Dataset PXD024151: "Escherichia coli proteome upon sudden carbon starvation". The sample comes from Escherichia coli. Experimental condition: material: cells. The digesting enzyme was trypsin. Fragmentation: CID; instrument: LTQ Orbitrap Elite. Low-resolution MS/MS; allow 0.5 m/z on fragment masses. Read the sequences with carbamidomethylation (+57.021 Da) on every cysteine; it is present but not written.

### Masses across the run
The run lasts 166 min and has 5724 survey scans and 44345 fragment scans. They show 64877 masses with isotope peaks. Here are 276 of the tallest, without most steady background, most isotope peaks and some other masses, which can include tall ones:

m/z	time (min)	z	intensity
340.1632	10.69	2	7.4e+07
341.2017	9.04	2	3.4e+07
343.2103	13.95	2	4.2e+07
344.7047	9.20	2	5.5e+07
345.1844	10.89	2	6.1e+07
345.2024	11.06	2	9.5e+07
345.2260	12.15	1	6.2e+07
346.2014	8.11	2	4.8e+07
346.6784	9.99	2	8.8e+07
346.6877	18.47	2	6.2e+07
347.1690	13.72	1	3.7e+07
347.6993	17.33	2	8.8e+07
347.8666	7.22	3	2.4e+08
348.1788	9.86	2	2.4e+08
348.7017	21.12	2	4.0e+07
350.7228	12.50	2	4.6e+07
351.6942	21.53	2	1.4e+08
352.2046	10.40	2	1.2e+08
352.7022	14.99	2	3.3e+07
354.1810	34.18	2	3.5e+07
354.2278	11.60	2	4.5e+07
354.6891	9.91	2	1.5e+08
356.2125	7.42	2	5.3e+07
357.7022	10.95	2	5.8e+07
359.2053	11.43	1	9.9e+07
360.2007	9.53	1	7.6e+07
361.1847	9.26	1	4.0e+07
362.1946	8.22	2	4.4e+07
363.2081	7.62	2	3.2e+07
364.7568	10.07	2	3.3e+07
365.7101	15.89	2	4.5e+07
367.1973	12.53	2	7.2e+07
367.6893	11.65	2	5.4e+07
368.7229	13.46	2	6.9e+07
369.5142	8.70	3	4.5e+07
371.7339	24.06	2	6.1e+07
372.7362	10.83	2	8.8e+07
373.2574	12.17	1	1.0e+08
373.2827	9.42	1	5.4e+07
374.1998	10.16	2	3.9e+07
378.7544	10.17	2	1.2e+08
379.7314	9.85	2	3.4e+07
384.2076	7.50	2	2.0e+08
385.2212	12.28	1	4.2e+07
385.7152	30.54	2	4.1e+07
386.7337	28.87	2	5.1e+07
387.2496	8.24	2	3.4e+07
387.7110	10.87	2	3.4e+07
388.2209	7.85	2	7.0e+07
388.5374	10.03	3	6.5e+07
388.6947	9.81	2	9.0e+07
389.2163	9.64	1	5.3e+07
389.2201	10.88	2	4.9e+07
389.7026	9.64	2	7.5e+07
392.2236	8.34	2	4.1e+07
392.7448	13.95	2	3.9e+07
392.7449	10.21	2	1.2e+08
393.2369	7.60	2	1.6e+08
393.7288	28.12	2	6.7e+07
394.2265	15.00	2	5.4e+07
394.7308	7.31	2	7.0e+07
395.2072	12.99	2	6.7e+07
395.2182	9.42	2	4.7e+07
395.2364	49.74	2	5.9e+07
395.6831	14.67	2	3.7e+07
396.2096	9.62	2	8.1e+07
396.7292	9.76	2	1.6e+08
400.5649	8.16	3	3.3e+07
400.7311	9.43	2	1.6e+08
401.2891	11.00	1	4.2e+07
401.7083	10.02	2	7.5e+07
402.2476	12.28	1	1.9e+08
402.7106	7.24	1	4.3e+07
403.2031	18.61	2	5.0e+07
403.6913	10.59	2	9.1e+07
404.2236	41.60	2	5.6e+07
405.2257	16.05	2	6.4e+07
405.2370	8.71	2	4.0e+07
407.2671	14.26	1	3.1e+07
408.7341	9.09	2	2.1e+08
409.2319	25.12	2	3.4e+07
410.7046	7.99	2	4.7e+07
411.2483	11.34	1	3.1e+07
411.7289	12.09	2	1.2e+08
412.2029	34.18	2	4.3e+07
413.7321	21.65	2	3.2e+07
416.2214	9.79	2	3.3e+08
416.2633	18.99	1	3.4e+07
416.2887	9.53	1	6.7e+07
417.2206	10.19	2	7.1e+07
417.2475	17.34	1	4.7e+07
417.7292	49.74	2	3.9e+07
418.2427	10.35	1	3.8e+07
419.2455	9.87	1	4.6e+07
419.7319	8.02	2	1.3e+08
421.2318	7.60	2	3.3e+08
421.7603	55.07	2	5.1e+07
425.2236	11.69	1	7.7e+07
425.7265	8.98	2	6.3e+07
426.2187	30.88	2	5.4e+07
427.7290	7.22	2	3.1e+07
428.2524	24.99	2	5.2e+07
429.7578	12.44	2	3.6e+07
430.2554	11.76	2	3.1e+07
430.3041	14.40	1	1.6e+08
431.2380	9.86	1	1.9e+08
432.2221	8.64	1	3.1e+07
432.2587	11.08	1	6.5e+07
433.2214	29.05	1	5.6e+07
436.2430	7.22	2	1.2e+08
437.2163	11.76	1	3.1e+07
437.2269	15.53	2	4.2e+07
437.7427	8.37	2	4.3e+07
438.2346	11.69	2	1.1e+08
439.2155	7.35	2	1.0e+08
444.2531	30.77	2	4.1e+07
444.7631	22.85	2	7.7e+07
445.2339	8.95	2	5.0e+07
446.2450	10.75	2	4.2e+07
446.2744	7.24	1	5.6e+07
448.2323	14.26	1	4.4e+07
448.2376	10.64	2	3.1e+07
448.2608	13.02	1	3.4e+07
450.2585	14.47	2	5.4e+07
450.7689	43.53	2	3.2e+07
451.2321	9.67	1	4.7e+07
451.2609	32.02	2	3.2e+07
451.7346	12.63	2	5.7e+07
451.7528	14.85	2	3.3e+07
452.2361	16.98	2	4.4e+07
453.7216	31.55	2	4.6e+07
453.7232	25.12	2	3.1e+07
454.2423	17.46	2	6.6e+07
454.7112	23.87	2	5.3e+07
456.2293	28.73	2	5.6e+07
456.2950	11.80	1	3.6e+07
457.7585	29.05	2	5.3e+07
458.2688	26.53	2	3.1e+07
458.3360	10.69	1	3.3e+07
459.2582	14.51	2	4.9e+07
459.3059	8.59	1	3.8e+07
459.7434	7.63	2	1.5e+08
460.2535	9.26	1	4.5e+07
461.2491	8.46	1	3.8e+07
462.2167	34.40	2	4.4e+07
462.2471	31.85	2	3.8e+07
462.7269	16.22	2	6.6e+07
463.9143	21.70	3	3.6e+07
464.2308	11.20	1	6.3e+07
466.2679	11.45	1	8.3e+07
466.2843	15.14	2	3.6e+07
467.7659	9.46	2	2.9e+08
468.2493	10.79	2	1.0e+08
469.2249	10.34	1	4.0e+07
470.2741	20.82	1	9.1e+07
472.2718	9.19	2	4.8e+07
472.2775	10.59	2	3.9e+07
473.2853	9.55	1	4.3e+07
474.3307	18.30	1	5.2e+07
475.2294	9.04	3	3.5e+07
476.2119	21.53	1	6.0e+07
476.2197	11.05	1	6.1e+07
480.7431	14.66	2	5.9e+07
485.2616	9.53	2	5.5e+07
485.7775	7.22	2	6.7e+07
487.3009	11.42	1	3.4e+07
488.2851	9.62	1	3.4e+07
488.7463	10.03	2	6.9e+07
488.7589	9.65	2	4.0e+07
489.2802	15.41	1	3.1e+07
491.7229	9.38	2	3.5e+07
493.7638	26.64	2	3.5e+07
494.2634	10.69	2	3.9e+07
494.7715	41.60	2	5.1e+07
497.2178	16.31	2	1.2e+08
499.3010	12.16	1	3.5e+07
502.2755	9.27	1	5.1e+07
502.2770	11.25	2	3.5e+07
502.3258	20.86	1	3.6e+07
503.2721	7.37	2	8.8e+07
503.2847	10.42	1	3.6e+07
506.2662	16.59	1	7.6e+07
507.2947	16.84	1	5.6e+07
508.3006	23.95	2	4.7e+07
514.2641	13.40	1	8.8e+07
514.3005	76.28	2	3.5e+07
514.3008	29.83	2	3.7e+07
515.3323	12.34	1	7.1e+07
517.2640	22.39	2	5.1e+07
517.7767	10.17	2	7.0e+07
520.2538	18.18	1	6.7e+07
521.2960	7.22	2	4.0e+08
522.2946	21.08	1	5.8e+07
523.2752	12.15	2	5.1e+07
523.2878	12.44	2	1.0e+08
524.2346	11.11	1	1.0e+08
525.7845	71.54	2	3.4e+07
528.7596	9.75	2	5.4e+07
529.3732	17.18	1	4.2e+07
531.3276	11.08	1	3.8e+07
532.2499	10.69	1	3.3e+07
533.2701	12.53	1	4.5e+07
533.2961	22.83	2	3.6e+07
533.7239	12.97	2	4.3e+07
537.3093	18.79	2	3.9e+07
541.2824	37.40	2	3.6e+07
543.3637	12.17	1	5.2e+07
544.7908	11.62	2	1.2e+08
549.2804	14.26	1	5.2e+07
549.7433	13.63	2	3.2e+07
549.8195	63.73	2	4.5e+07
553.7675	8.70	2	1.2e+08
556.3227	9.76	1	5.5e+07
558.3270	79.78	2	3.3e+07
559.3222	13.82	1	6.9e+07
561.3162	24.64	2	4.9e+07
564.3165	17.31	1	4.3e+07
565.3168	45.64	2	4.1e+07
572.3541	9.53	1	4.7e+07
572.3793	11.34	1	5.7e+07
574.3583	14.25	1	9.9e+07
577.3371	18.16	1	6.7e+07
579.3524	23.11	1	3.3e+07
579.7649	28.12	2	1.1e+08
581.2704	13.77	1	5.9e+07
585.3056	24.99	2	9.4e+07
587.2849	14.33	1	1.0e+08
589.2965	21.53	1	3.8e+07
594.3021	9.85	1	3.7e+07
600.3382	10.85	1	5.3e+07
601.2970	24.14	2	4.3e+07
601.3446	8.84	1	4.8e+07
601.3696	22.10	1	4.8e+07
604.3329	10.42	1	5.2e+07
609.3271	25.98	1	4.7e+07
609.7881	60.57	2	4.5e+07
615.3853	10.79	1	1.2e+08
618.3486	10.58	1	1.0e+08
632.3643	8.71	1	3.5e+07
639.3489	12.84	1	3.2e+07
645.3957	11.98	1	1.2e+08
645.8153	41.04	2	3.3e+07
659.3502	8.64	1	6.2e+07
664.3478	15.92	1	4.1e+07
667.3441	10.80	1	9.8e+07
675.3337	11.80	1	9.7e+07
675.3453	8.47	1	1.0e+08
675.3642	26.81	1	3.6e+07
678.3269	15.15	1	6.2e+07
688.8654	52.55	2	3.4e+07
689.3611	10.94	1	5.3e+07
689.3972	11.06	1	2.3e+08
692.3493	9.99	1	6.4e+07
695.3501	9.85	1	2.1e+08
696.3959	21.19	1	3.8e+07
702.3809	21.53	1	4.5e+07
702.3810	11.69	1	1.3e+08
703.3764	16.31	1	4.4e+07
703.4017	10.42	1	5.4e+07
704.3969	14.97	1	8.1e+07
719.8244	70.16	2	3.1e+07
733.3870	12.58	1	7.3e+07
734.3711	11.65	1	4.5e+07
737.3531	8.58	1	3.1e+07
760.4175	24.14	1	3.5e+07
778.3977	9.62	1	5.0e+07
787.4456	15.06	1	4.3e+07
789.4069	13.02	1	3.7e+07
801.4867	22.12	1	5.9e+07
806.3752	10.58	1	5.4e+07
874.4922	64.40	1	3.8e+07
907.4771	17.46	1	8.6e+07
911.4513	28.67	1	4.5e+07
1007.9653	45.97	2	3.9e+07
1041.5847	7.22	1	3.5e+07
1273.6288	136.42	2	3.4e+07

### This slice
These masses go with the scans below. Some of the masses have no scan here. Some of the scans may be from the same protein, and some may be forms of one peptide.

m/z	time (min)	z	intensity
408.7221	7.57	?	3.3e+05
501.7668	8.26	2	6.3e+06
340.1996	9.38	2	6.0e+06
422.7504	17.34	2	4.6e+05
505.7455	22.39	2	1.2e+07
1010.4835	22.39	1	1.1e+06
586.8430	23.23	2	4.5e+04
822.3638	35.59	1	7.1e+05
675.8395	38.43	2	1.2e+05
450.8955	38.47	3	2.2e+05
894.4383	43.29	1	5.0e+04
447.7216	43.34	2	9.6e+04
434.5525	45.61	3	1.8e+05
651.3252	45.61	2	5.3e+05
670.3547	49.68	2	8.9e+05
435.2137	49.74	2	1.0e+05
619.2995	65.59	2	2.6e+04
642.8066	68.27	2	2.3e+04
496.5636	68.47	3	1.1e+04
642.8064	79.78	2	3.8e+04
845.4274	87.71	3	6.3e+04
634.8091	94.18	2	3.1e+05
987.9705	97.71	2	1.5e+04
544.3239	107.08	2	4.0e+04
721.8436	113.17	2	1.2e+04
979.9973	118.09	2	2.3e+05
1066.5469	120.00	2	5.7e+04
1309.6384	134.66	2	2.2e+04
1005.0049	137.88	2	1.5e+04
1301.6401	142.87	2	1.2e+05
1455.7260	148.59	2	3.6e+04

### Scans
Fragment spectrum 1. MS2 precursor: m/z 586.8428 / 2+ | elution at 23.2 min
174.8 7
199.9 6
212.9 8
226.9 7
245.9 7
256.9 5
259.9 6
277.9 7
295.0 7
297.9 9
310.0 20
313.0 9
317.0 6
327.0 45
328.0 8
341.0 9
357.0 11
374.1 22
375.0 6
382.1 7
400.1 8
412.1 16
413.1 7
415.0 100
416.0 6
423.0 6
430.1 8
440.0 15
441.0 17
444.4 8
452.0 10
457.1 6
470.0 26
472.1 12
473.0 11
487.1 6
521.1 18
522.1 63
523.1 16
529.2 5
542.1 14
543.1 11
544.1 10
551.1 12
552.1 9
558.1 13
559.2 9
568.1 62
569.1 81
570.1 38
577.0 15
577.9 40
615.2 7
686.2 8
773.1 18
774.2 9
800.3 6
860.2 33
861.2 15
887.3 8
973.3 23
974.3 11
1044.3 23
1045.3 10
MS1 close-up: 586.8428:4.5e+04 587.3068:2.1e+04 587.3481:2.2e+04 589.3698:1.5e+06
Possible identities:
  KALSSQQLAAR (0.99)
From: Probable ABC transporter periplasmic-binding protein SapA (sapA, Q47622)
Peak annotations:
| m/z | ion |
|---|---|
| 577.9 | p-18^2 |
| 860.2 | y(8) |
| 470.0 | b(5)-17 |
| 973.3 | y(9) |
| 1044.3 | y(10) |
| 773.1 | y(7) |
| 412.1 | y(4)-18 |
| 861.2 | y(8) isotope |
| 558.1 | y(5) |
| 974.3 | y(9) isotope |
| 1045.3 | y(10) isotope |
| 313.0 | b(3) |
| 774.2 | y(7) isotope |
| 400.1 | b(4) |
| 430.1 | y(4) |
| 686.2 | y(6) |
| 382.1 | b(4)-18 |
| 245.9 | y(2) |
| 615.2 | b(6) |
| 174.8 | y(1) |
| 295.0 | b(3)-18 |
| 487.1 | b(5) |
| 199.9 | b(2) |
| 317.0 | y(3) |

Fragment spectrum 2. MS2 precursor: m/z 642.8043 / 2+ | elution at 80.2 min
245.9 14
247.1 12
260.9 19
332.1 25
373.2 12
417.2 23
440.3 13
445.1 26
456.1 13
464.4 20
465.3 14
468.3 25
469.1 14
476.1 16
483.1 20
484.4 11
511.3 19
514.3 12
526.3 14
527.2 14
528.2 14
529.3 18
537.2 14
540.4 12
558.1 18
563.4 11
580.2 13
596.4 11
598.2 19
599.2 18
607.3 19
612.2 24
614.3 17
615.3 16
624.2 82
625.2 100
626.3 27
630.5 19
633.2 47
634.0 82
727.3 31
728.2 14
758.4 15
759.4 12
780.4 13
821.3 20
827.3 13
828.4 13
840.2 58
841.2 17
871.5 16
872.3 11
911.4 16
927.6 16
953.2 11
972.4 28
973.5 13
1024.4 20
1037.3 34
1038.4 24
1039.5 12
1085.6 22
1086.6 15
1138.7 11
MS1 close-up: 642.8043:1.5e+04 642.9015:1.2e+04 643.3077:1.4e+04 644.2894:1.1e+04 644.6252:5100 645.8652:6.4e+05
Possible identities:
  MEAIINSMTM(ox)K (0.85)
  MEAIINSM(ox)TMK (0.10)
The site of the modification is ambiguous.
From: Signal recognition particle protein (ffh, P0AGD9)
Peak annotations under the best match:
| m/z | ion |
|---|---|
| 634.0 | p-18^2 |
| 840.2 | y(7) |
| 727.3 | y(6) |
| 445.1 | b(4) |
| 332.1 | b(3) |
| 1024.4 | y(9) |
| 260.9 | b(2) |
| 558.1 | b(5) |
| 841.2 | y(7) isotope |
| 526.3 | y(4) |
| 728.2 | y(6) isotope |
| 953.2 | y(8) |
| 872.3 | b(8)-18 |

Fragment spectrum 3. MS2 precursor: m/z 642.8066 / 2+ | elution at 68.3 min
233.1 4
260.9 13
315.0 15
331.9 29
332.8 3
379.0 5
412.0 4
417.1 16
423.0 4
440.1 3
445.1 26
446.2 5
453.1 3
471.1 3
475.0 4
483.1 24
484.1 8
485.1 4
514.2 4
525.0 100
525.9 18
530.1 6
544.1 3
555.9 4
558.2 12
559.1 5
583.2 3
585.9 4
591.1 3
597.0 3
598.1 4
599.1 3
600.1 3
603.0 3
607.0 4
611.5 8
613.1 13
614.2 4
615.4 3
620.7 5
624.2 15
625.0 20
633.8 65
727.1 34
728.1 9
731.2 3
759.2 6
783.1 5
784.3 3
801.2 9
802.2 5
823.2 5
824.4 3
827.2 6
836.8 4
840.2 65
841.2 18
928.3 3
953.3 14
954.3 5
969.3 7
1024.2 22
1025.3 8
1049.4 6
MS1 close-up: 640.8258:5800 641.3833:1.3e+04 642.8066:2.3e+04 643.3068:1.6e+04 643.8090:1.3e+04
Same precursor as scan 2, but 12 min earlier. A modification may sit on another residue here, which would move the fragments between the two sites. The peaks in common include scan 2's b(2), b(3), b(4), b(5), y(6), y(7), y(8) and y(9).
Possible identities:
  MEAIINSM(ox)TMK (0.80)
  MEAIINSMTM(ox)K (0.20)
The site of the modification is ambiguous.
From: Signal recognition particle protein (ffh, P0AGD9)
Peak annotations under the best match:
| m/z | ion |
|---|---|
| 633.8 | p-18^2 |
| 840.2 | y(7) |
| 727.1 | y(6) |
| 331.9 | b(3) |
| 445.1 | b(4) |
| 1024.2 | y(9) |
| 841.2 | y(7) isotope |
| 417.1 | a(4) |
| 953.3 | y(8) |
| 260.9 | b(2) |
| 613.1 | y(5) |
| 558.2 | b(5) |
| 728.1 | y(6) isotope |
| 1025.3 | y(9) isotope |
| 530.1 | a(5) |
| 759.2 | b(7) |
| 446.2 | b(4) isotope |
| 379.0 | y(3) |
| 954.3 | y(8) isotope |
| 559.1 | b(5) isotope |
| 823.2 | y(7)-17 |
| 614.2 | y(5) isotope |
| 731.2 | a(7) |

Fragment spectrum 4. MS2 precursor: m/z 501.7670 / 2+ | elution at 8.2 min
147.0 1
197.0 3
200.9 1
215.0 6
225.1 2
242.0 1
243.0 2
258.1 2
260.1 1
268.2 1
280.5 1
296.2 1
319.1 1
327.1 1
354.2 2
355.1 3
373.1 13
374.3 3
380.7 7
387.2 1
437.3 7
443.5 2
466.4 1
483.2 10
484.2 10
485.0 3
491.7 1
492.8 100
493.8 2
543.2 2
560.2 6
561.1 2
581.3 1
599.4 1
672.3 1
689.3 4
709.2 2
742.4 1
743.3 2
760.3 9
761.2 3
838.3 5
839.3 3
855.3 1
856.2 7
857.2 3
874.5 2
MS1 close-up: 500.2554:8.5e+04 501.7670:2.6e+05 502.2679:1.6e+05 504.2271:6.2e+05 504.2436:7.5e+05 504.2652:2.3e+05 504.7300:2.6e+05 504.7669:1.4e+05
Possible identities:
  ELAERQEK (0.99)
From: DNA-binding protein StpA (stpA, P0ACG2)
Peak annotations:
| m/z | ion |
|---|---|
| 492.8 | p-18^2 |
| 760.3 | y(6) |
| 437.3 | y(7)^2 |
| 380.7 | y(6)^2 |
| 856.2 | b(7) |
| 560.2 | y(4) |
| 215.0 | a(2) |
| 838.3 | b(7)-18 |
| 689.3 | y(5) |
| 761.2 | y(6) isotope |
| 857.2 | b(7) isotope |
| 243.0 | b(2) |
| 561.1 | y(4) isotope |

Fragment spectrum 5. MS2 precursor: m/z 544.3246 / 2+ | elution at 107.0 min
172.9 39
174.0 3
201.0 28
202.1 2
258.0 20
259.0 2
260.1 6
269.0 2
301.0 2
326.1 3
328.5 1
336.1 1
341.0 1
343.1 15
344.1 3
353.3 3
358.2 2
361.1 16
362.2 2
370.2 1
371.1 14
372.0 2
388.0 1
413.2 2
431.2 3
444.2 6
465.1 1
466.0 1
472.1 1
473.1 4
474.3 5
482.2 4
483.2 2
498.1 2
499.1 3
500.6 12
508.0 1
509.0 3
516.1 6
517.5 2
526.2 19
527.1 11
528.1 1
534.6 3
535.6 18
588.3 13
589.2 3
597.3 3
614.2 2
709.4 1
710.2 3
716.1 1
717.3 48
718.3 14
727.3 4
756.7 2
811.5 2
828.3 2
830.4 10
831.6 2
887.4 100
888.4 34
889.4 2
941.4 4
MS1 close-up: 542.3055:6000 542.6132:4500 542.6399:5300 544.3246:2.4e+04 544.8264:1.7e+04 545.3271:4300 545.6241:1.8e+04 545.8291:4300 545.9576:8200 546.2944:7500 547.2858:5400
Possible identities:
  SLGLENLTLK (0.99)
From: Probable ABC transporter periplasmic-binding protein SapA (sapA, Q47622)
Peak annotations:
| m/z | ion |
|---|---|
| 887.4 | y(8) |
| 717.3 | y(6) |
| 172.9 | a(2) |
| 888.4 | y(8) isotope |
| 201.0 | b(2) |
| 258.0 | b(3) |
| 361.1 | y(3) |
| 343.1 | a(4) or y(3)-18 |
| 371.1 | b(4) |
| 718.3 | y(6) isotope |
| 588.3 | y(5) |
| 500.6 | y(9)^2 |
| 830.4 | y(7) |
| 444.2 | y(8)^2 |
| 260.1 | y(2) |
| 474.3 | y(4) |
| 941.4 | b(9) |
| 727.3 | b(7) |
| 482.2 | b(5)-18 |
| 710.2 | b(7)-17 |
| 589.2 | y(5) isotope |
| 597.3 | b(6)-17 |
| 831.6 | y(7) isotope |
| 828.3 | b(8) |
| 362.2 | y(3) isotope |
| 372.0 | b(4) isotope |

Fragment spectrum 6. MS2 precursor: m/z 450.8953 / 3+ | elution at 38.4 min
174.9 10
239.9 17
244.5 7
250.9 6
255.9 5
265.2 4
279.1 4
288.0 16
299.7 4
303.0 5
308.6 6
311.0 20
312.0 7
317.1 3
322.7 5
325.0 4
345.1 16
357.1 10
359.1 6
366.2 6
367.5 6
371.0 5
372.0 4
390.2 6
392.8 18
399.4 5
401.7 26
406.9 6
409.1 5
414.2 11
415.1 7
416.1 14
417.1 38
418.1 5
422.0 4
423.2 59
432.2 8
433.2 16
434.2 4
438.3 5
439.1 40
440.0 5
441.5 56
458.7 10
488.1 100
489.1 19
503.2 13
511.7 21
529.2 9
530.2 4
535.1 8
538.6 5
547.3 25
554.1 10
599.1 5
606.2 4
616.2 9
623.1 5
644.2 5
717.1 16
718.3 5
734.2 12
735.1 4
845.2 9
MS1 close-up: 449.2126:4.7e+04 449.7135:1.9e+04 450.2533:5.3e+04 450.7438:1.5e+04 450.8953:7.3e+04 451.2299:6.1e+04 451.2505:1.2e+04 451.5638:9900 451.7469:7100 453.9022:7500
Possible identities:
  EQAKDYQAELR (0.99)
From: Uncharacterized protein YggN (yggN, P0ADT1)
Peak annotations:
| m/z | ion |
|---|---|
| 488.1 | y(4) |
| 423.2 | b(7)-18^2 |
| 417.1 | y(3) |
| 547.3 | y(9)^2 |
| 511.7 | y(8)^2 |
| 311.0 | b(3)-18 |
| 489.1 | y(4) isotope |
| 239.9 | b(2)-18 |
| 717.1 | b(6)-18 |
| 288.0 | y(2) |
| 458.7 | b(8)-18^2 |
| 174.9 | y(1) |
| 554.1 | b(5)-18 |
| 845.2 | b(7)-18 |
| 616.2 | y(5) |
| 432.2 | b(7)^2 |
| 390.2 | y(6)^2 |
| 308.6 | y(5)^2 |
| 418.1 | y(3) isotope |

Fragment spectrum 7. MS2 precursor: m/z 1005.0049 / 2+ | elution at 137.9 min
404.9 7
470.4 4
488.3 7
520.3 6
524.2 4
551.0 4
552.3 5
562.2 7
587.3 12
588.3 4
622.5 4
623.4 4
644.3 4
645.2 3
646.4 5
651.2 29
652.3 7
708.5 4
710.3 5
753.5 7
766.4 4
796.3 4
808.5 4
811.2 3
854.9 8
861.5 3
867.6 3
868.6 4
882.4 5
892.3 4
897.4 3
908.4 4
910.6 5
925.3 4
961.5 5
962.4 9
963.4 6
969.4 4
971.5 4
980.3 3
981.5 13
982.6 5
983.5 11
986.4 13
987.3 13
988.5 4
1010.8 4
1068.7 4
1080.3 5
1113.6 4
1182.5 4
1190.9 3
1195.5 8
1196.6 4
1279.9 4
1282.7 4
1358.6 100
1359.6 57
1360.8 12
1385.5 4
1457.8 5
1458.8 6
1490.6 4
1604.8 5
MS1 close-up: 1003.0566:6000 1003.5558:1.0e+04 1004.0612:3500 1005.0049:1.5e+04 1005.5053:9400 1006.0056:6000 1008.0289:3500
Possible identities:
  M(ox)GAEFVPADLTELVSSQAK (0.90)
From: Uncharacterized protein YbjS (ybjS, P75821)
Peak annotations:
| m/z | ion |
|---|---|
| 1358.6 | y(13) |
| 1359.6 | y(13) isotope |
| 651.2 | b(6) |
| 587.3 | y(11)-18^2 or y(11)-17^2 |
| 962.4 | y(9) |
| 404.9 | b(4) |
| 652.3 | b(6) isotope |
| 520.3 | y(5) |
| 963.4 | y(9) isotope |
| 552.3 | b(5) |
| 1457.8 | y(14) |
| 1604.8 | y(15) |
| 524.2 | a(5) |
| 861.5 | y(8) |
| 867.6 | y(16)^2 |

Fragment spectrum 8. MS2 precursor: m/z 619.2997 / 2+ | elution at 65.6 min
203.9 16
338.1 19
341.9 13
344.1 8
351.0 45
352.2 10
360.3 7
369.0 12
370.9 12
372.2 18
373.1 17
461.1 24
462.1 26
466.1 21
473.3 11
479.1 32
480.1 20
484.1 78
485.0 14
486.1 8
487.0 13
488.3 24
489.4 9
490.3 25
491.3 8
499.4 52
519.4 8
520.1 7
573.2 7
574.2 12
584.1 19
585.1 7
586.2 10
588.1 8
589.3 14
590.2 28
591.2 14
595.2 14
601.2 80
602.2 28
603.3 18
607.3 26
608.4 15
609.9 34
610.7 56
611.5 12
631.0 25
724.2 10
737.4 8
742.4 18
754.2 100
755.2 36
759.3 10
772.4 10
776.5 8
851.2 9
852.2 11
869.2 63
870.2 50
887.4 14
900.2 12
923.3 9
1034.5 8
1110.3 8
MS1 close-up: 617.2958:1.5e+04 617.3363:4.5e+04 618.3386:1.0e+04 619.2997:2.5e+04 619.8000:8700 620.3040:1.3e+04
Possible identities:
  (pyro)-QEKDFQQFGK (0.99)
From: Uncharacterized protein YggN (yggN, P0ADT1)
Peak annotations:
| m/z | ion |
|---|---|
| 754.2 | y(6) |
| 484.1 | b(4) |
| 869.2 | y(7) |
| 499.4 | y(8)^2 |
| 351.0 | y(3) |
| 755.2 | y(6) isotope |
| 609.9 | p-18^2 |
| 479.1 | y(4) |
| 607.3 | y(5) |
| 462.1 | y(4)-17 |
| 631.0 | b(5) |
| 461.1 | y(4)-18 |
| 466.1 | b(4)-18 |
| 203.9 | y(2) |
| 485.0 | b(4) isotope |
| 887.4 | b(7) |
| 369.0 | b(3) |
| 352.2 | y(3) isotope |
| 759.3 | b(6) |
| 737.4 | y(6)-17 |

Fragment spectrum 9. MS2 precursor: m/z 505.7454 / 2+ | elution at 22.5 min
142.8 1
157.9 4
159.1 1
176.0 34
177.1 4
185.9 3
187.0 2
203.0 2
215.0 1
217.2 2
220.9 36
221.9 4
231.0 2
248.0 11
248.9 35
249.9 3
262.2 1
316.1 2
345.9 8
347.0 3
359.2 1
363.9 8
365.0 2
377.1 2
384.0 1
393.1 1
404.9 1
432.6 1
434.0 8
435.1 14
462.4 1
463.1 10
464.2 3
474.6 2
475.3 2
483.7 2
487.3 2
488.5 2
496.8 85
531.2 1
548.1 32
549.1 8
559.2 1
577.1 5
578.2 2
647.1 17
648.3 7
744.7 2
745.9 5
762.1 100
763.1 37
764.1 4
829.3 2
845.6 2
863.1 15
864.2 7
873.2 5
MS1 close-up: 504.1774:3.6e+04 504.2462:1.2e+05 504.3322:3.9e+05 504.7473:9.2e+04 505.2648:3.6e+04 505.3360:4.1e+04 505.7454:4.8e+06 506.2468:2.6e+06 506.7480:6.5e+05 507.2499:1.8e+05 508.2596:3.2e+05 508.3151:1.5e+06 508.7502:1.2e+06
Possible identities:
  FTDVNGETK (0.99)
From: DNA-binding protein StpA (stpA, P0ACG2)
Peak annotations:
| m/z | ion |
|---|---|
| 762.1 | y(7) |
| 496.8 | p-18^2 |
| 220.9 | a(2) |
| 248.9 | b(2) |
| 548.1 | y(5) |
| 647.1 | y(6) |
| 863.1 | y(8) |
| 435.1 | a(4) |
| 248.0 | y(2) |
| 463.1 | b(4) |
| 363.9 | b(3) |
| 549.1 | y(5) isotope |
| 345.9 | b(3)-18 |
| 434.0 | y(4) |
| 864.2 | b(8) |
| 648.3 | y(6) isotope |
| 577.1 | b(5) |
| 464.2 | b(4) isotope |
| 578.2 | b(5) isotope |
| 365.0 | b(3) isotope |

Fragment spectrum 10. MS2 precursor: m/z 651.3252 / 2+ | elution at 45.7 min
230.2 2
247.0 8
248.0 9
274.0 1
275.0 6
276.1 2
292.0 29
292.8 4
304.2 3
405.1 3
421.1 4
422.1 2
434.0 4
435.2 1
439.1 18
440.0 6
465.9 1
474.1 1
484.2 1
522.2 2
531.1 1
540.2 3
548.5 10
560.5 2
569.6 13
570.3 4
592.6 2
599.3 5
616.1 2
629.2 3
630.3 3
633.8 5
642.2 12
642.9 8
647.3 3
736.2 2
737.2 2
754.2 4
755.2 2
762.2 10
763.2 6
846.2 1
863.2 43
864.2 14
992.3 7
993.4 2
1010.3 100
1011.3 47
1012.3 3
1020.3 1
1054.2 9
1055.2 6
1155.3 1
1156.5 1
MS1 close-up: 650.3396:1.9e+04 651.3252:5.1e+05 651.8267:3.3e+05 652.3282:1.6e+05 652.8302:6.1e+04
Relative to scan 9, the neutral mass is about 291.16 Da heavier. Recurring here: that scan's y(2), y(4), y(7) and y(8). Moved by the same mass: scan 9's b(2) to 540.2 (b(4) here), b(4) to 754.2 (b(6) here).
Possible identities:
  YKFTDVNGETK (0.99)
From: DNA-binding protein StpA (stpA, P0ACG2)
Peak annotations:
| m/z | ion |
|---|---|
| 1010.3 | y(9) |
| 1011.3 | y(9) isotope |
| 863.2 | y(8) |
| 292.0 | b(2) |
| 439.1 | b(3) |
| 864.2 | y(8) isotope |
| 569.6 | y(10)^2 |
| 642.2 | p-18^2 |
| 762.2 | y(7) |
| 248.0 | y(2) |
| 1054.2 | b(9) |
| 642.9 | p-17^2 |
| 992.3 | y(9)-18 |
| 763.2 | y(7) isotope |
| 1055.2 | b(9) isotope |
| 440.0 | b(3) isotope |
| 275.0 | b(2)-17 |
| 434.0 | y(4) |
| 754.2 | b(6) |
| 421.1 | b(3)-18 |
| 629.2 | y(6)-18 |
| 540.2 | b(4) |
| 755.2 | b(6) isotope |
| 993.4 | y(9)-18 isotope |
| 736.2 | b(6)-18 |
| 435.2 | y(4) isotope |
| 274.0 | b(2)-18 |

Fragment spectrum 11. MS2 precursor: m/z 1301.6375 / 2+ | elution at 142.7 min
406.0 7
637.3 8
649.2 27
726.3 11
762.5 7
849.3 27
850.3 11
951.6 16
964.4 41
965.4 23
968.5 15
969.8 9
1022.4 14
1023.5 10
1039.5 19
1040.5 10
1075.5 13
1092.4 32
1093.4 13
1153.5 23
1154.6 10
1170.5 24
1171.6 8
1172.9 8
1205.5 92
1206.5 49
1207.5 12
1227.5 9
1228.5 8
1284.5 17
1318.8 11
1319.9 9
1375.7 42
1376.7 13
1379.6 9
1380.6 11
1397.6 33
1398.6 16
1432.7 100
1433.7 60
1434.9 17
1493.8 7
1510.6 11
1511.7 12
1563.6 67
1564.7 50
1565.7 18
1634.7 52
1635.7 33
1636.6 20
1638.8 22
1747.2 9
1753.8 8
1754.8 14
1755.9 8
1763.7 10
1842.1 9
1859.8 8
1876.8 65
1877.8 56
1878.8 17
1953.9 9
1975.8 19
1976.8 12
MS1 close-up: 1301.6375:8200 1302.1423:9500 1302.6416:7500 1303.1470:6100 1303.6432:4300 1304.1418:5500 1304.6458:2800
Possible identities:
  AEGQQLVNQAMGGILQDSINEMGAK (0.99)
From: Uncharacterized protein YggN (yggN, P0ADT1)
Peak annotations:
| m/z | ion |
|---|---|
| 1432.7 | y(14) |
| 1205.5 | y(11) |
| 1563.6 | y(15) |
| 1876.8 | y(18) |
| 1433.7 | y(14) isotope |
| 1877.8 | y(18) isotope |
| 1634.7 | y(16) |
| 1564.7 | y(15) isotope |
| 1206.5 | y(11) isotope |
| 1375.7 | y(13) |
| 964.4 | y(9) |
| 1397.6 | b(14) |
| 1635.7 | y(16) isotope |
| 1092.4 | y(10) |
| 849.3 | y(8) |
| 649.2 | y(6) |
| 1170.5 | b(11) |
| 1153.5 | b(11)-17 |
| 965.4 | y(9) isotope |
| 1638.8 | b(16) |
| 1975.8 | y(19) |
| 1039.5 | b(10) |
| 1284.5 | b(13) |
| 1398.6 | b(14) isotope |
| 968.5 | b(9) |
| 1022.4 | b(10)-17 |
| 1075.5 | y(10)-17 |
| 1376.7 | y(13) isotope |
| 1093.4 | y(10) isotope |
| 1511.7 | b(15) isotope |
| 1976.8 | y(19) isotope |
| 1380.6 | b(14)-17 |
| 1510.6 | b(15) |
| 850.3 | y(8) isotope |
| 726.3 | b(7) |
| 1023.5 | b(10)-17 isotope |
| 1154.6 | b(11)-17 isotope |
| 1040.5 | b(10) isotope |
| 1953.9 | b(19) |
| 1379.6 | b(14)-18 |
| 1227.5 | b(12) |
| 1859.8 | y(18)-17 |
| 1228.5 | b(12) isotope |
| 1171.6 | b(11) isotope |
| 1753.8 | b(17) |
| 1172.9 | y(22)^2 |
| 762.5 | y(7) |
| 1493.8 | b(15)-17 |
| 406.0 | y(4) |

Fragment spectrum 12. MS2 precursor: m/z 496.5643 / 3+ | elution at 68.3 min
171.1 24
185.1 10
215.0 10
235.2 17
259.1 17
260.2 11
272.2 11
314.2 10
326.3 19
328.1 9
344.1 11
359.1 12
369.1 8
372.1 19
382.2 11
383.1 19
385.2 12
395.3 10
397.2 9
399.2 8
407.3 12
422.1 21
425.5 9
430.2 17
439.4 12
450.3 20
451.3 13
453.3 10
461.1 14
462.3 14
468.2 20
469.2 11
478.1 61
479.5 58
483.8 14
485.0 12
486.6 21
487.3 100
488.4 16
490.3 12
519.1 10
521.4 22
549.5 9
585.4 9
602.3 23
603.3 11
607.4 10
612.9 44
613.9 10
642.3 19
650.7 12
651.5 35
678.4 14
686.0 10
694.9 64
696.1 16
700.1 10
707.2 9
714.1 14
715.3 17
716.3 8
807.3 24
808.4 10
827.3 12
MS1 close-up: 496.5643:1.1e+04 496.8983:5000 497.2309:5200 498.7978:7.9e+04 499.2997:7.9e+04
Possible identities:
  DFQQFGKDVCSR picked at isotope +1 (0.35)
From: Uncharacterized protein YggN (yggN, P0ADT1), if the peptide is right
Peak annotations:
| m/z | ion |
|---|---|
| 612.9 | y(10)^2 |
| 521.4 | y(4) |
| 422.1 | y(3) |
| 235.2 | a(2) |
| 483.8 | b(8)^2 |
| 519.1 | b(4) |

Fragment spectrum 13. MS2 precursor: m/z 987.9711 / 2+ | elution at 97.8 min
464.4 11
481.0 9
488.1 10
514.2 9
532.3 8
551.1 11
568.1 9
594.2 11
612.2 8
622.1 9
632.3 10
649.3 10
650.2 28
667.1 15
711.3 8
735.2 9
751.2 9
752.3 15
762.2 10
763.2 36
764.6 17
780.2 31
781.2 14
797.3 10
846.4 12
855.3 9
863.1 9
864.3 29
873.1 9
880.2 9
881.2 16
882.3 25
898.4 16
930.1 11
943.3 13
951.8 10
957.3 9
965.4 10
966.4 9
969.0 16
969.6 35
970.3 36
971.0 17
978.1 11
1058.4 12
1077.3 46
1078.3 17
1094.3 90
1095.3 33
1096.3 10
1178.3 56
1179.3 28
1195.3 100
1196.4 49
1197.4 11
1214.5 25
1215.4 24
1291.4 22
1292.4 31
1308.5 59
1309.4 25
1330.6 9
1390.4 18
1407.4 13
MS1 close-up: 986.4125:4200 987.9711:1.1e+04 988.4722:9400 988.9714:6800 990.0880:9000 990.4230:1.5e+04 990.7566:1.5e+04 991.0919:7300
Possible identities:
  GEN(-nh3)GNLVITPDGNVMYNGK (0.55)
  GENGN(-nh3)LVITPDGNVMYNGK (0.15)
The site of the modification is ambiguous.
From: Uncharacterized protein YggN (yggN, P0ADT1), if the peptide is right
Peak annotations under the best match:
| m/z | ion |
|---|---|
| 1195.3 | y(11) |
| 1094.3 | y(10) |
| 1308.5 | y(12) |
| 1196.4 | y(11) isotope |
| 763.2 | b(8)-17 |
| 1095.3 | y(10) isotope |
| 780.2 | b(8) |
| 864.3 | y(8)-18 or b(9)-17 |
| 650.2 | b(7)-17 |
| 1309.4 | y(12) isotope |
| 882.3 | y(8) |
| 1291.4 | y(12)-17 |
| 881.2 | b(9) |
| 667.1 | b(7) |
| 752.3 | a(8) |
| 781.2 | b(8) isotope |
| 1407.4 | y(13) |
| 846.4 | y(16)^2 |
| 594.2 | y(5)-18 |
| 551.1 | b(6)-17 |
| 762.2 | b(8)-18 |
| 649.3 | b(7)-18 |
| 568.1 | b(6) |
| 481.0 | y(4) |
| 612.2 | y(5) |
| 711.3 | y(6) |

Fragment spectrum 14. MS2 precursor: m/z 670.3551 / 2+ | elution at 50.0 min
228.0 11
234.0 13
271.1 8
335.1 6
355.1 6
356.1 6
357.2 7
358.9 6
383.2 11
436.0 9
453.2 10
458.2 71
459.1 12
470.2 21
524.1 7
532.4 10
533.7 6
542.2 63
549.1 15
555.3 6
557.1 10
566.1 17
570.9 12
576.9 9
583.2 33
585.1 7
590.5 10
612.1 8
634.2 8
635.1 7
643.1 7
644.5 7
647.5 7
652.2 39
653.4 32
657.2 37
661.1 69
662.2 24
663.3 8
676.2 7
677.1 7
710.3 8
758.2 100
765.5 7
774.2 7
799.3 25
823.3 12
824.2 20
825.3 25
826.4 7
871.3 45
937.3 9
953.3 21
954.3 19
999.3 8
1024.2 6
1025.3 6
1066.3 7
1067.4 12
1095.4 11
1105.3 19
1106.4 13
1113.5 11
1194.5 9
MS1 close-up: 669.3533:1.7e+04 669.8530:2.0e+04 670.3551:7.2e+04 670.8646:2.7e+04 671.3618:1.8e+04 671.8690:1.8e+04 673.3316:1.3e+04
Possible identities: no reliable match

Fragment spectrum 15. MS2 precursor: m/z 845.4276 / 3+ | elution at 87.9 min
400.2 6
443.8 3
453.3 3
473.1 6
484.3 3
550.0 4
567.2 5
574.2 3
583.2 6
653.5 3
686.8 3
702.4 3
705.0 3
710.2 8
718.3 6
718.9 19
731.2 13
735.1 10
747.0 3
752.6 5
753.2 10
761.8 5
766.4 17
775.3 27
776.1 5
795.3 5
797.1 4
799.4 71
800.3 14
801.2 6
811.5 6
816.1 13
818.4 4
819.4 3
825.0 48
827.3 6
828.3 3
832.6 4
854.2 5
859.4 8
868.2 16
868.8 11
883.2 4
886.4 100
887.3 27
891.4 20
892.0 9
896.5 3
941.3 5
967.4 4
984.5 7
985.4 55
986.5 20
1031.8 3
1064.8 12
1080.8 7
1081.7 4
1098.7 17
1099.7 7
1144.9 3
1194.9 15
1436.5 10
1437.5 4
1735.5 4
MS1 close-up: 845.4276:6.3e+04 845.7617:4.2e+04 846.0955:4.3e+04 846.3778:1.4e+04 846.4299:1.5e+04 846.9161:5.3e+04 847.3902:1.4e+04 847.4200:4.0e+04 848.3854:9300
Possible identities:
  DYQCSVTPRDDVIVSPQTVQVK (0.99)
From: Uncharacterized protein YggN (yggN, P0ADT1)
Peak annotations:
| m/z | ion |
|---|---|
| 886.4 | y(8) |
| 799.4 | y(7) |
| 985.4 | y(9) |
| 825.0 | b(14)^2 |
| 887.3 | y(8) isotope |
| 775.3 | b(13)^2 |
| 891.4 | y(16)^2 |
| 986.5 | y(9) isotope |
| 718.9 | b(12)^2 |
| 766.4 | b(13)-18^2 |
| 1098.7 | y(10) |
| 868.2 | b(15)^2 |
| 1194.9 | b(21)^2 |
| 800.3 | y(7) isotope |
| 816.1 | b(14)-18^2 |
| 1064.8 | y(19)^2 |
| 1436.5 | b(12) |
| 753.2 | b(6) |
| 735.1 | b(6)-18 |
| 859.4 | b(15)-18^2 |
| 984.5 | y(18)^2 |
| 1099.7 | y(10) isotope |
| 400.2 | y(7)^2 |
| 473.1 | y(4) |
| 567.2 | b(4) |
| 854.2 | b(7) |
| 1437.5 | b(12) isotope |
| 550.0 | b(4)-17 |
| 967.4 | y(9)-18 |
| 574.2 | y(5) |
| 702.4 | y(6) |
| 443.8 | y(8)^2 |
| 1144.9 | b(20)^2 |

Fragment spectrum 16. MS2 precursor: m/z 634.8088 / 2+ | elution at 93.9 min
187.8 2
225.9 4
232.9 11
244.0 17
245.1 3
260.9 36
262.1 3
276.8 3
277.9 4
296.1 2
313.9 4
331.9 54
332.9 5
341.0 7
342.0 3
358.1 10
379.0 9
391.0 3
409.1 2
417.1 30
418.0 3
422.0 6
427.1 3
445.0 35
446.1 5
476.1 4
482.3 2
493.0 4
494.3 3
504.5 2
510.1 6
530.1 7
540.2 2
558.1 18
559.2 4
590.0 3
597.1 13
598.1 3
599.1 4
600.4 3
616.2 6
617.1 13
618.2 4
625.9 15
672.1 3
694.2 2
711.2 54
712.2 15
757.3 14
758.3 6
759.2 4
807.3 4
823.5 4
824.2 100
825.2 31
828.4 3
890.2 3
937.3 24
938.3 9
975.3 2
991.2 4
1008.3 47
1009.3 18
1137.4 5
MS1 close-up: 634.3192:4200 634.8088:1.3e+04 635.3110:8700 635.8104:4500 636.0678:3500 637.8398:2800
Against scan 2, this peptide measures about 15.99 Da lighter. Shared peaks include scan 2's b(2), b(3), b(4) and b(5). Shifted by that mass: scan 2's y(4) to 510.1, y(6) to 711.2, y(7) to 824.2, y(8) to 937.3, y(9) to 1008.3.
Possible identities:
  MEAIINSMTMK (0.99)
From: Signal recognition particle protein (ffh, P0AGD9)
Peak annotations:
| m/z | ion |
|---|---|
| 824.2 | y(7) |
| 711.2 | y(6) |
| 331.9 | b(3) |
| 1008.3 | y(9) |
| 260.9 | b(2) |
| 445.0 | b(4) |
| 825.2 | y(7) isotope |
| 417.1 | a(4) |
| 937.3 | y(8) |
| 558.1 | b(5) |
| 1009.3 | y(9) isotope |
| 625.9 | p-18^2 |
| 712.2 | y(6) isotope |
| 597.1 | y(5) |
| 232.9 | a(2) |
| 379.0 | y(3) |
| 938.3 | y(8) isotope |
| 530.1 | a(5) |
| 510.1 | y(4) |
| 1137.4 | y(10) |
| 446.1 | b(4) isotope |
| 991.2 | b(9) |
| 807.3 | y(7)-17 |
| 559.2 | b(5) isotope |
| 313.9 | b(3)-18 |
| 493.0 | y(4)-17 |
| 277.9 | y(2) |
| 759.2 | b(7) |
| 890.2 | b(8) |
| 598.1 | y(5) isotope |
| 672.1 | b(6) |
| 427.1 | b(4)-18 |
| 540.2 | b(5)-18 |
| 694.2 | y(6)-17 |

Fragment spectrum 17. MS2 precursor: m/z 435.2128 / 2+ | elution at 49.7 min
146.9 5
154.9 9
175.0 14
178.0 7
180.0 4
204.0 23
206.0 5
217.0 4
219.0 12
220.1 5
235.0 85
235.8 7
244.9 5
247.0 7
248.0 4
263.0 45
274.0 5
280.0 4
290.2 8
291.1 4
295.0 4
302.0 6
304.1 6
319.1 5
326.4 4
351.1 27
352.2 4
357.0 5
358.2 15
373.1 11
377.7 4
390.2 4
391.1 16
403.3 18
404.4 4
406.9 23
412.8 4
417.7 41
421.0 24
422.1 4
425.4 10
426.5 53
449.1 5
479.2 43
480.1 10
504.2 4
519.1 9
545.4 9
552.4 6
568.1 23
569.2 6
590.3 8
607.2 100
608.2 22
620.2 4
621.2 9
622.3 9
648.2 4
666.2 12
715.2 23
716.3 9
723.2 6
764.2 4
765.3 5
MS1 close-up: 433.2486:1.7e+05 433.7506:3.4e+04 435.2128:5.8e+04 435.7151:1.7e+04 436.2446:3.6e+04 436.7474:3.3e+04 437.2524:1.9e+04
Relative to scan 8, the neutral mass is about 368.17 Da lighter. The peaks in common include that scan's y(2), y(3), y(4) and y(5). Moved by the same mass: scan 8's b(5) to 263.0 (b(2) here), b(6) to 391.1 (b(3) here), b(7) to 519.1 (b(4) here).
Possible identities:
  DFQQFGK (0.99)
From: Uncharacterized protein YggN (yggN, P0ADT1)
Peak annotations:
| m/z | ion |
|---|---|
| 607.2 | y(5) |
| 235.0 | a(2) |
| 426.5 | p-18^2 |
| 263.0 | b(2) |
| 479.2 | y(4) |
| 351.1 | y(3) |
| 204.0 | y(2) |
| 608.2 | y(5) isotope |
| 391.1 | b(3) |
| 666.2 | b(5) |
| 373.1 | b(3)-18 |
| 480.1 | y(4) isotope |
| 519.1 | b(4) |
| 590.3 | y(5)-17 |
| 723.2 | b(6) |
| 304.1 | y(5)^2 |
| 352.2 | y(3) isotope |
| 648.2 | b(5)-18 |

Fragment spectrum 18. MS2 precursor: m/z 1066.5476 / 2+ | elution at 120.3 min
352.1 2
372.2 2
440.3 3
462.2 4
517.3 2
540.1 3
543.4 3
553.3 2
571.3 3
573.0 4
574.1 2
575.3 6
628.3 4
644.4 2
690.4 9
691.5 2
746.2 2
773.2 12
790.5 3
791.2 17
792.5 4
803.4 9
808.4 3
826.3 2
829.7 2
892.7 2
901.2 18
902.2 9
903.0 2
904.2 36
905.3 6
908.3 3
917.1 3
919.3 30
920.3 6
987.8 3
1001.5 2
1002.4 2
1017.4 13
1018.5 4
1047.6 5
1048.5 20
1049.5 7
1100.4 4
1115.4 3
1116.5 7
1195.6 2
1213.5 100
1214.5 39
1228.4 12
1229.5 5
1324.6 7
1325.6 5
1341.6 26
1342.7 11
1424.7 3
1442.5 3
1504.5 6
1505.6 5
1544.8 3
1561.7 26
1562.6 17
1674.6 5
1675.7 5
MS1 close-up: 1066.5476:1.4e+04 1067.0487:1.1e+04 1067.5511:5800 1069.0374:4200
Possible identities:
  AQEELGYQPVITLDEGIEK (0.99)
From: Uncharacterized protein YbjS (ybjS, P75821)
Peak annotations:
| m/z | ion |
|---|---|
| 1213.5 | y(11) |
| 1214.5 | y(11) isotope |
| 904.2 | y(8) |
| 919.3 | b(8) |
| 1561.7 | y(14) |
| 1341.6 | y(12) |
| 901.2 | b(8)-18 |
| 1562.6 | y(14) isotope |
| 791.2 | b(7) |
| 1017.4 | y(9) |
| 773.2 | b(7)-18 |
| 1228.4 | b(11) |
| 1342.7 | y(12) isotope |
| 690.4 | y(6) |
| 803.4 | y(7) |
| 1116.5 | y(10) |
| 1324.6 | y(12)-17 |
| 575.3 | y(5) |
| 905.3 | y(8) isotope |
| 920.3 | b(8) isotope |
| 1325.6 | y(12)-17 isotope |
| 1229.5 | b(11) isotope |
| 1018.5 | y(9) isotope |
| 1115.4 | b(10) |
| 1442.5 | b(13) |
| 1424.7 | b(13)-18 |
| 691.5 | y(6) isotope |
| 372.2 | y(3)-17 |
| 1195.6 | y(11)-18 |

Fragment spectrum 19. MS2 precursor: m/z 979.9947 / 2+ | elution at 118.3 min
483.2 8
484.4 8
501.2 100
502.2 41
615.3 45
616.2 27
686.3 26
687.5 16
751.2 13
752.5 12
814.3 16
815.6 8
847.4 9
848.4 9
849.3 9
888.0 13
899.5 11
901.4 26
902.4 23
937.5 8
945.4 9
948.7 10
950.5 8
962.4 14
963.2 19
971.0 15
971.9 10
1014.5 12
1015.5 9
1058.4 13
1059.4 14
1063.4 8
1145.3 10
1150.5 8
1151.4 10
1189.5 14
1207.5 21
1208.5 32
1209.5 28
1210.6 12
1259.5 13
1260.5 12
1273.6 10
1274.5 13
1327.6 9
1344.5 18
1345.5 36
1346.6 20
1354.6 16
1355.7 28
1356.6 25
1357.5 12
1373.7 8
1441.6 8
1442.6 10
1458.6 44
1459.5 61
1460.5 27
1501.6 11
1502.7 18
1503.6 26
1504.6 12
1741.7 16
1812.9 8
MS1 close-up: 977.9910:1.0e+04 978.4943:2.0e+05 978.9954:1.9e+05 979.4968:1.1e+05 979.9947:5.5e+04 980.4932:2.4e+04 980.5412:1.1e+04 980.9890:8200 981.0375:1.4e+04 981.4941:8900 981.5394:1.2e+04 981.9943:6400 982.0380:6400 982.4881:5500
Possible identities:
  AASEEVINMLSQANPQTR (0.90)
From: Uncharacterized protein YbjS (ybjS, P75821)
Peak annotations:
| m/z | ion |
|---|---|
| 501.2 | y(4) |
| 615.3 | y(5) |
| 1458.6 | b(14) |
| 502.2 | y(4) isotope |
| 901.4 | y(8) |
| 686.3 | y(6) |
| 1344.5 | b(13) |
| 814.3 | b(8) or y(7) |
| 1354.6 | y(12)-18 |
| 971.0 | p-18^2 |
| 1259.5 | y(11) |
| 1058.4 | b(10) |
| 1260.5 | y(11) isotope |
| 1014.5 | y(9) |
| 1273.6 | b(12) |
| 1145.3 | b(11) or y(10) |
| 1015.5 | y(9) isotope |
| 945.4 | b(9) |
| 1327.6 | b(13)-17 |
| 483.2 | y(4)-18 |
| 1441.6 | b(14)-17 |

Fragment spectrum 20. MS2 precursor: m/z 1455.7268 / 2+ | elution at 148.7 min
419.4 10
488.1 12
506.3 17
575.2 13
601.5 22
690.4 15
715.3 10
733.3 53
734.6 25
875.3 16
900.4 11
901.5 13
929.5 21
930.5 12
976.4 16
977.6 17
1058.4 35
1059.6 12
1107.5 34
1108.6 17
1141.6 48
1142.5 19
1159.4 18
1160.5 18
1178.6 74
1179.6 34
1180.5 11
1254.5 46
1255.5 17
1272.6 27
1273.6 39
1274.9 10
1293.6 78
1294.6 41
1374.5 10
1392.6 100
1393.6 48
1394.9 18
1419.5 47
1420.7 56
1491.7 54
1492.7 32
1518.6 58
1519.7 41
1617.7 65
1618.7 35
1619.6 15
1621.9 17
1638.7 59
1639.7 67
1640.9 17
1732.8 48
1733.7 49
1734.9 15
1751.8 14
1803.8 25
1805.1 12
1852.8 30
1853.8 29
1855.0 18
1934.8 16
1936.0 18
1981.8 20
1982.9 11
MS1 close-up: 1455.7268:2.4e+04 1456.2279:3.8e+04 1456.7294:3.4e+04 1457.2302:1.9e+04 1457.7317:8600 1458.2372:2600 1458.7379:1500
Possible identities:
  (pyro)-QVHASINPVETLFVVDAMTGQDAANTAK (0.99)
From: Signal recognition particle protein (ffh, P0AGD9)
Peak annotations:
| m/z | ion |
|---|---|
| 1392.6 | y(14) |
| 1293.6 | y(13) |
| 1178.6 | y(12) |
| 1639.7 | y(16) isotope |
| 1617.7 | b(15) |
| 1638.7 | y(16) |
| 1518.6 | b(14) |
| 1491.7 | y(15) |
| 733.3 | b(7) |
| 1733.7 | b(16) isotope |
| 1732.8 | b(16) |
| 1393.6 | y(14) isotope |
| 1141.6 | b(11)-18 |
| 1419.5 | b(13) |
| 1519.7 | b(14) isotope |
| 1294.6 | y(13) isotope |
| 1618.7 | b(15) isotope |
| 1058.4 | b(10) |
| 1107.5 | y(11) |
| 1179.6 | y(12) isotope |
| 1492.7 | y(15) isotope |
| 1852.8 | y(18) |
| 1853.8 | y(18) isotope |
| 1272.6 | b(12) |
| 1803.8 | b(17) |
| 929.5 | b(9) |
| 1981.8 | y(19) |
| 1936.0 | b(18) isotope |
| 1108.6 | y(11) isotope |
| 506.3 | b(5) |
| 875.3 | y(9) |
| 976.4 | y(10) |
| 1934.8 | b(18) |
| 690.4 | y(7) |
| 1751.8 | y(17) |
| 575.2 | y(6) |
| 901.5 | a(9) |
| 488.1 | b(5)-18 |
| 930.5 | b(9) isotope |
| 1059.6 | b(10) isotope |
| 1982.9 | y(19) isotope |
| 715.3 | b(7)-18 |

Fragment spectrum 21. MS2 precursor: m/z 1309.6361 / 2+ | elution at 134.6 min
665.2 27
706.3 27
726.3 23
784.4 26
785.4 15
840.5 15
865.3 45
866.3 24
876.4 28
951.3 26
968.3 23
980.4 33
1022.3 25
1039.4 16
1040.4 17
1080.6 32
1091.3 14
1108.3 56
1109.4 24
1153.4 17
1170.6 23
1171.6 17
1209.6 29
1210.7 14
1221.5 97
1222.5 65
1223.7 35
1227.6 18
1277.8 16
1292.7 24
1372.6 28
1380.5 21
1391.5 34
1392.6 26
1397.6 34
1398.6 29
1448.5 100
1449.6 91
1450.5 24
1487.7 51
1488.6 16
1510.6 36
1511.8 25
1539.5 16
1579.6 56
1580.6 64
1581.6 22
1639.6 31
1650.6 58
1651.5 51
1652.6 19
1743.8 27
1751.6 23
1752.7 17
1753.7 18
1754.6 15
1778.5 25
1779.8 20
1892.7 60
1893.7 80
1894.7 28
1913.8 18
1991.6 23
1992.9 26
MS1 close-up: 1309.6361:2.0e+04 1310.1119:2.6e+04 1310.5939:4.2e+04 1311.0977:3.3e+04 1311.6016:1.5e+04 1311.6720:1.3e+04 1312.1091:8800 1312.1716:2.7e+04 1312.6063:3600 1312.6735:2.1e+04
Compared with scan 11, this peptide measures about 16.00 Da heavier. Shared peaks include that scan's b(7), b(9), b(10), b(14), b(15) and b(17). Moved by the same mass: that scan's y(6) to 665.2, y(8) to 865.3, y(9) to 980.4, y(10) to 1108.3, y(11) to 1221.5.
Possible identities:
  AEGQQLVNQAMGGILQDSINEM(ox)GAK (0.99)
From: Uncharacterized protein YggN (yggN, P0ADT1)
Peak annotations:
| m/z | ion |
|---|---|
| 1448.5 | y(14) |
| 1221.5 | y(11) |
| 1449.6 | y(14) isotope |
| 1893.7 | y(18) isotope |
| 1222.5 | y(11) isotope |
| 1580.6 | y(15) isotope |
| 1892.7 | y(18) |
| 1650.6 | y(16) |
| 1108.3 | y(10) |
| 1579.6 | y(15) |
| 1651.5 | y(16) isotope |
| 865.3 | y(8) |
| 1510.6 | b(15) |
| 1391.5 | y(13) |
| 1397.6 | b(14) |
| 980.4 | y(9) |
| 1209.6 | y(23)^2 |
| 1398.6 | b(14) isotope |
| 665.2 | y(6) |
| 1392.6 | y(13) isotope |
| 951.3 | b(9)-17 |
| 1022.3 | b(10)-17 |
| 866.3 | y(8) isotope |
| 1109.4 | y(10) isotope |
| 968.3 | b(9) |
| 726.3 | b(7) |
| 1380.5 | b(14)-17 |
| 1753.7 | b(17) |
| 1153.4 | b(11)-17 |
| 1039.4 | b(10) |
| 1754.6 | b(17) isotope |
| 1091.3 | y(10)-17 |

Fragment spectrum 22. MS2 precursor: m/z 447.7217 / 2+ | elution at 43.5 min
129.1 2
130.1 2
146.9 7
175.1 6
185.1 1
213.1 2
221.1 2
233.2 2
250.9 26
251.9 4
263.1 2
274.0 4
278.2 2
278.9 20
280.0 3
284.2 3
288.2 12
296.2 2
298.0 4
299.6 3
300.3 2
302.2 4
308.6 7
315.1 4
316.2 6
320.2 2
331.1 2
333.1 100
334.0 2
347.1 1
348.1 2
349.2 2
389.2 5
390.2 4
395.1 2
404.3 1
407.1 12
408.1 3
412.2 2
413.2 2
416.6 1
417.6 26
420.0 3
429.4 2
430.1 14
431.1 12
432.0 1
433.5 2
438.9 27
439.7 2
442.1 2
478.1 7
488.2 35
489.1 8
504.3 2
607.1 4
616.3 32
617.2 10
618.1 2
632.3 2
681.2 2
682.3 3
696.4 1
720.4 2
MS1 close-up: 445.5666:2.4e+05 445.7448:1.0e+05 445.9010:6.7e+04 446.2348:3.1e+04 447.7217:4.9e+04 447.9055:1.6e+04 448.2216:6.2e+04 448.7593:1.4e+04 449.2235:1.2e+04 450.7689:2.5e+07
Against scan 6, the neutral mass is about 456.24 Da lighter. The peaks in common include that scan's y(1), y(2), y(4), y(5) and y(5)^2.
Possible identities:
  DYQAELR (0.99)
From: Uncharacterized protein YggN (yggN, P0ADT1)
Peak annotations:
| m/z | ion |
|---|---|
| 488.2 | y(4) |
| 616.3 | y(5) |
| 438.9 | p-18^2 |
| 250.9 | a(2) |
| 278.9 | b(2) |
| 407.1 | b(3) |
| 288.2 | y(2) |
| 617.2 | y(5) isotope |
| 489.1 | y(4) isotope |
| 308.6 | y(5)^2 |
| 478.1 | b(4) |
| 175.1 | y(1) |
| 607.1 | b(5) |
| 408.1 | b(3) isotope |

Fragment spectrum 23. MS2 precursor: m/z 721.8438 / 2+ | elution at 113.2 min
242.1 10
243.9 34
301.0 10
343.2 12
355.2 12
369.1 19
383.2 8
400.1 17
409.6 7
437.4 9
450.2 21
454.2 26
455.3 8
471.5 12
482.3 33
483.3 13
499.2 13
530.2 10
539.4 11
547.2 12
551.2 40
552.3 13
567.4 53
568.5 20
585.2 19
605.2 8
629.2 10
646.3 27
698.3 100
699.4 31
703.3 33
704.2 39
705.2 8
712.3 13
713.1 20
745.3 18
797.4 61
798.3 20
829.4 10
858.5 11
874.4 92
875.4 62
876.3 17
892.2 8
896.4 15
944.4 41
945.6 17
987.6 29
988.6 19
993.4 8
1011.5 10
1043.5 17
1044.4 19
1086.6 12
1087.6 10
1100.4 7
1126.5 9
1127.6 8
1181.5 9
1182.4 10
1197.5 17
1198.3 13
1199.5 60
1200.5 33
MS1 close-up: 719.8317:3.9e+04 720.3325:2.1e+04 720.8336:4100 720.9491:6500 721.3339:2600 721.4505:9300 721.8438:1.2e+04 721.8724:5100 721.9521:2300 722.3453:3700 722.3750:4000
Possible identities:
  MNADDVVFTFQR (0.99)
From: Probable ABC transporter periplasmic-binding protein SapA (sapA, Q47622)
Peak annotations:
| m/z | ion |
|---|---|
| 698.3 | y(5) |
| 874.4 | b(8)-18 |
| 875.4 | b(8)-18 isotope |
| 797.4 | y(6) |
| 551.2 | y(4) |
| 699.4 | y(5) isotope |
| 646.3 | b(6) |
| 450.2 | y(3) |
| 798.3 | y(6) isotope |
| 745.3 | b(7) |
| 1197.5 | y(10) |
| 896.4 | y(7) |
| 1198.3 | y(10) isotope |
| 552.3 | y(4) isotope |
| 547.2 | b(5) |
| 629.2 | b(6)-17 |
| 1011.5 | y(8) |
| 530.2 | b(5)-17 |
| 1126.5 | y(9) |
| 993.4 | b(9) |
| 892.2 | b(8) |

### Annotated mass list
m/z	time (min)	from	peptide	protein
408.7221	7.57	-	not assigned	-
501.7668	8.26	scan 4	ELAERQEK	stpA
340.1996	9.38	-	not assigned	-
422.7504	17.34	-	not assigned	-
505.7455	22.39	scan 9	FTDVNGETK	stpA
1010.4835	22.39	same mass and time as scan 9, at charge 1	FTDVNGETK	stpA
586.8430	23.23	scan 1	KALSSQQLAAR	sapA
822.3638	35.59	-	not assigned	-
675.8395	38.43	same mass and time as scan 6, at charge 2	EQAKDYQAELR	yggN
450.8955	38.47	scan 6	EQAKDYQAELR	yggN
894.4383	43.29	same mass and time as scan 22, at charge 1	DYQAELR	yggN
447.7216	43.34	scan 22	DYQAELR	yggN
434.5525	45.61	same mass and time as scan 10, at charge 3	YKFTDVNGETK	stpA
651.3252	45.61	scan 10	YKFTDVNGETK	stpA
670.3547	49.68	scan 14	not assigned	-
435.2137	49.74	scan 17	DFQQFGK	yggN
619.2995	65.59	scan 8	(pyro)-QEKDFQQFGK	yggN
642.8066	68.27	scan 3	MEAIINSM(ox)TMK (site uncertain)	ffh
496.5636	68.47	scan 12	DFQQFGKDVCSR picked at isotope +1 (only a guess)	yggN, if the peptide is right
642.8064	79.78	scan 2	MEAIINSMTM(ox)K (site uncertain)	ffh
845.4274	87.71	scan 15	DYQCSVTPRDDVIVSPQTVQVK	yggN
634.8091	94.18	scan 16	MEAIINSMTMK	ffh
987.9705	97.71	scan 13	GEN(-nh3)GNLVITPDGNVMYNGK (uncertain)	yggN, if the peptide is right
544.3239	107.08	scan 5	SLGLENLTLK	sapA
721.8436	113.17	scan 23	MNADDVVFTFQR	sapA
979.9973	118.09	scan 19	AASEEVINMLSQANPQTR	ybjS
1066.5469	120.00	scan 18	AQEELGYQPVITLDEGIEK	ybjS
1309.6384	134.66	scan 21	AEGQQLVNQAMGGILQDSINEM(ox)GAK	yggN
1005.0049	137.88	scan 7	M(ox)GAEFVPADLTELVSSQAK	ybjS
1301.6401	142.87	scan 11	AEGQQLVNQAMGGILQDSINEMGAK	yggN
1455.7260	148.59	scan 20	(pyro)-QVHASINPVETLFVVDAMTGQDAANTAK	ffh

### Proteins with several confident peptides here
- Scans 1, 5 and 23: 3 peptides of Probable ABC transporter periplasmic-binding protein SapA (sapA, Q47622). These scans cover residues 118-129, 370-379 and 477-487 of its 547 residues.
- Scans 2, 3, 16 and 20: 2 peptides of Signal recognition particle protein (ffh, P0AGD9). These scans cover residues 207-234 and 376-386 of its 453 residues.
- Scans 4, 9 and 10: 3 peptides of DNA-binding protein StpA (stpA, P0ACG2). These scans cover residues 50-57 and 97-107 of its 134 residues.
- Scans 6, 8, 11, 15, 17, 21 and 22: 6 peptides of Uncharacterized protein YggN (yggN, P0ADT1). These scans cover residues 21-42, 71-81, 154-178 and 209-218 of its 239 residues. Scans 12 and 13 may belong here too.
- Scans 7, 18 and 19: 3 peptides of Uncharacterized protein YbjS (ybjS, P75821). These scans cover residues 43-61, 145-162 and 306-324 of its 337 residues.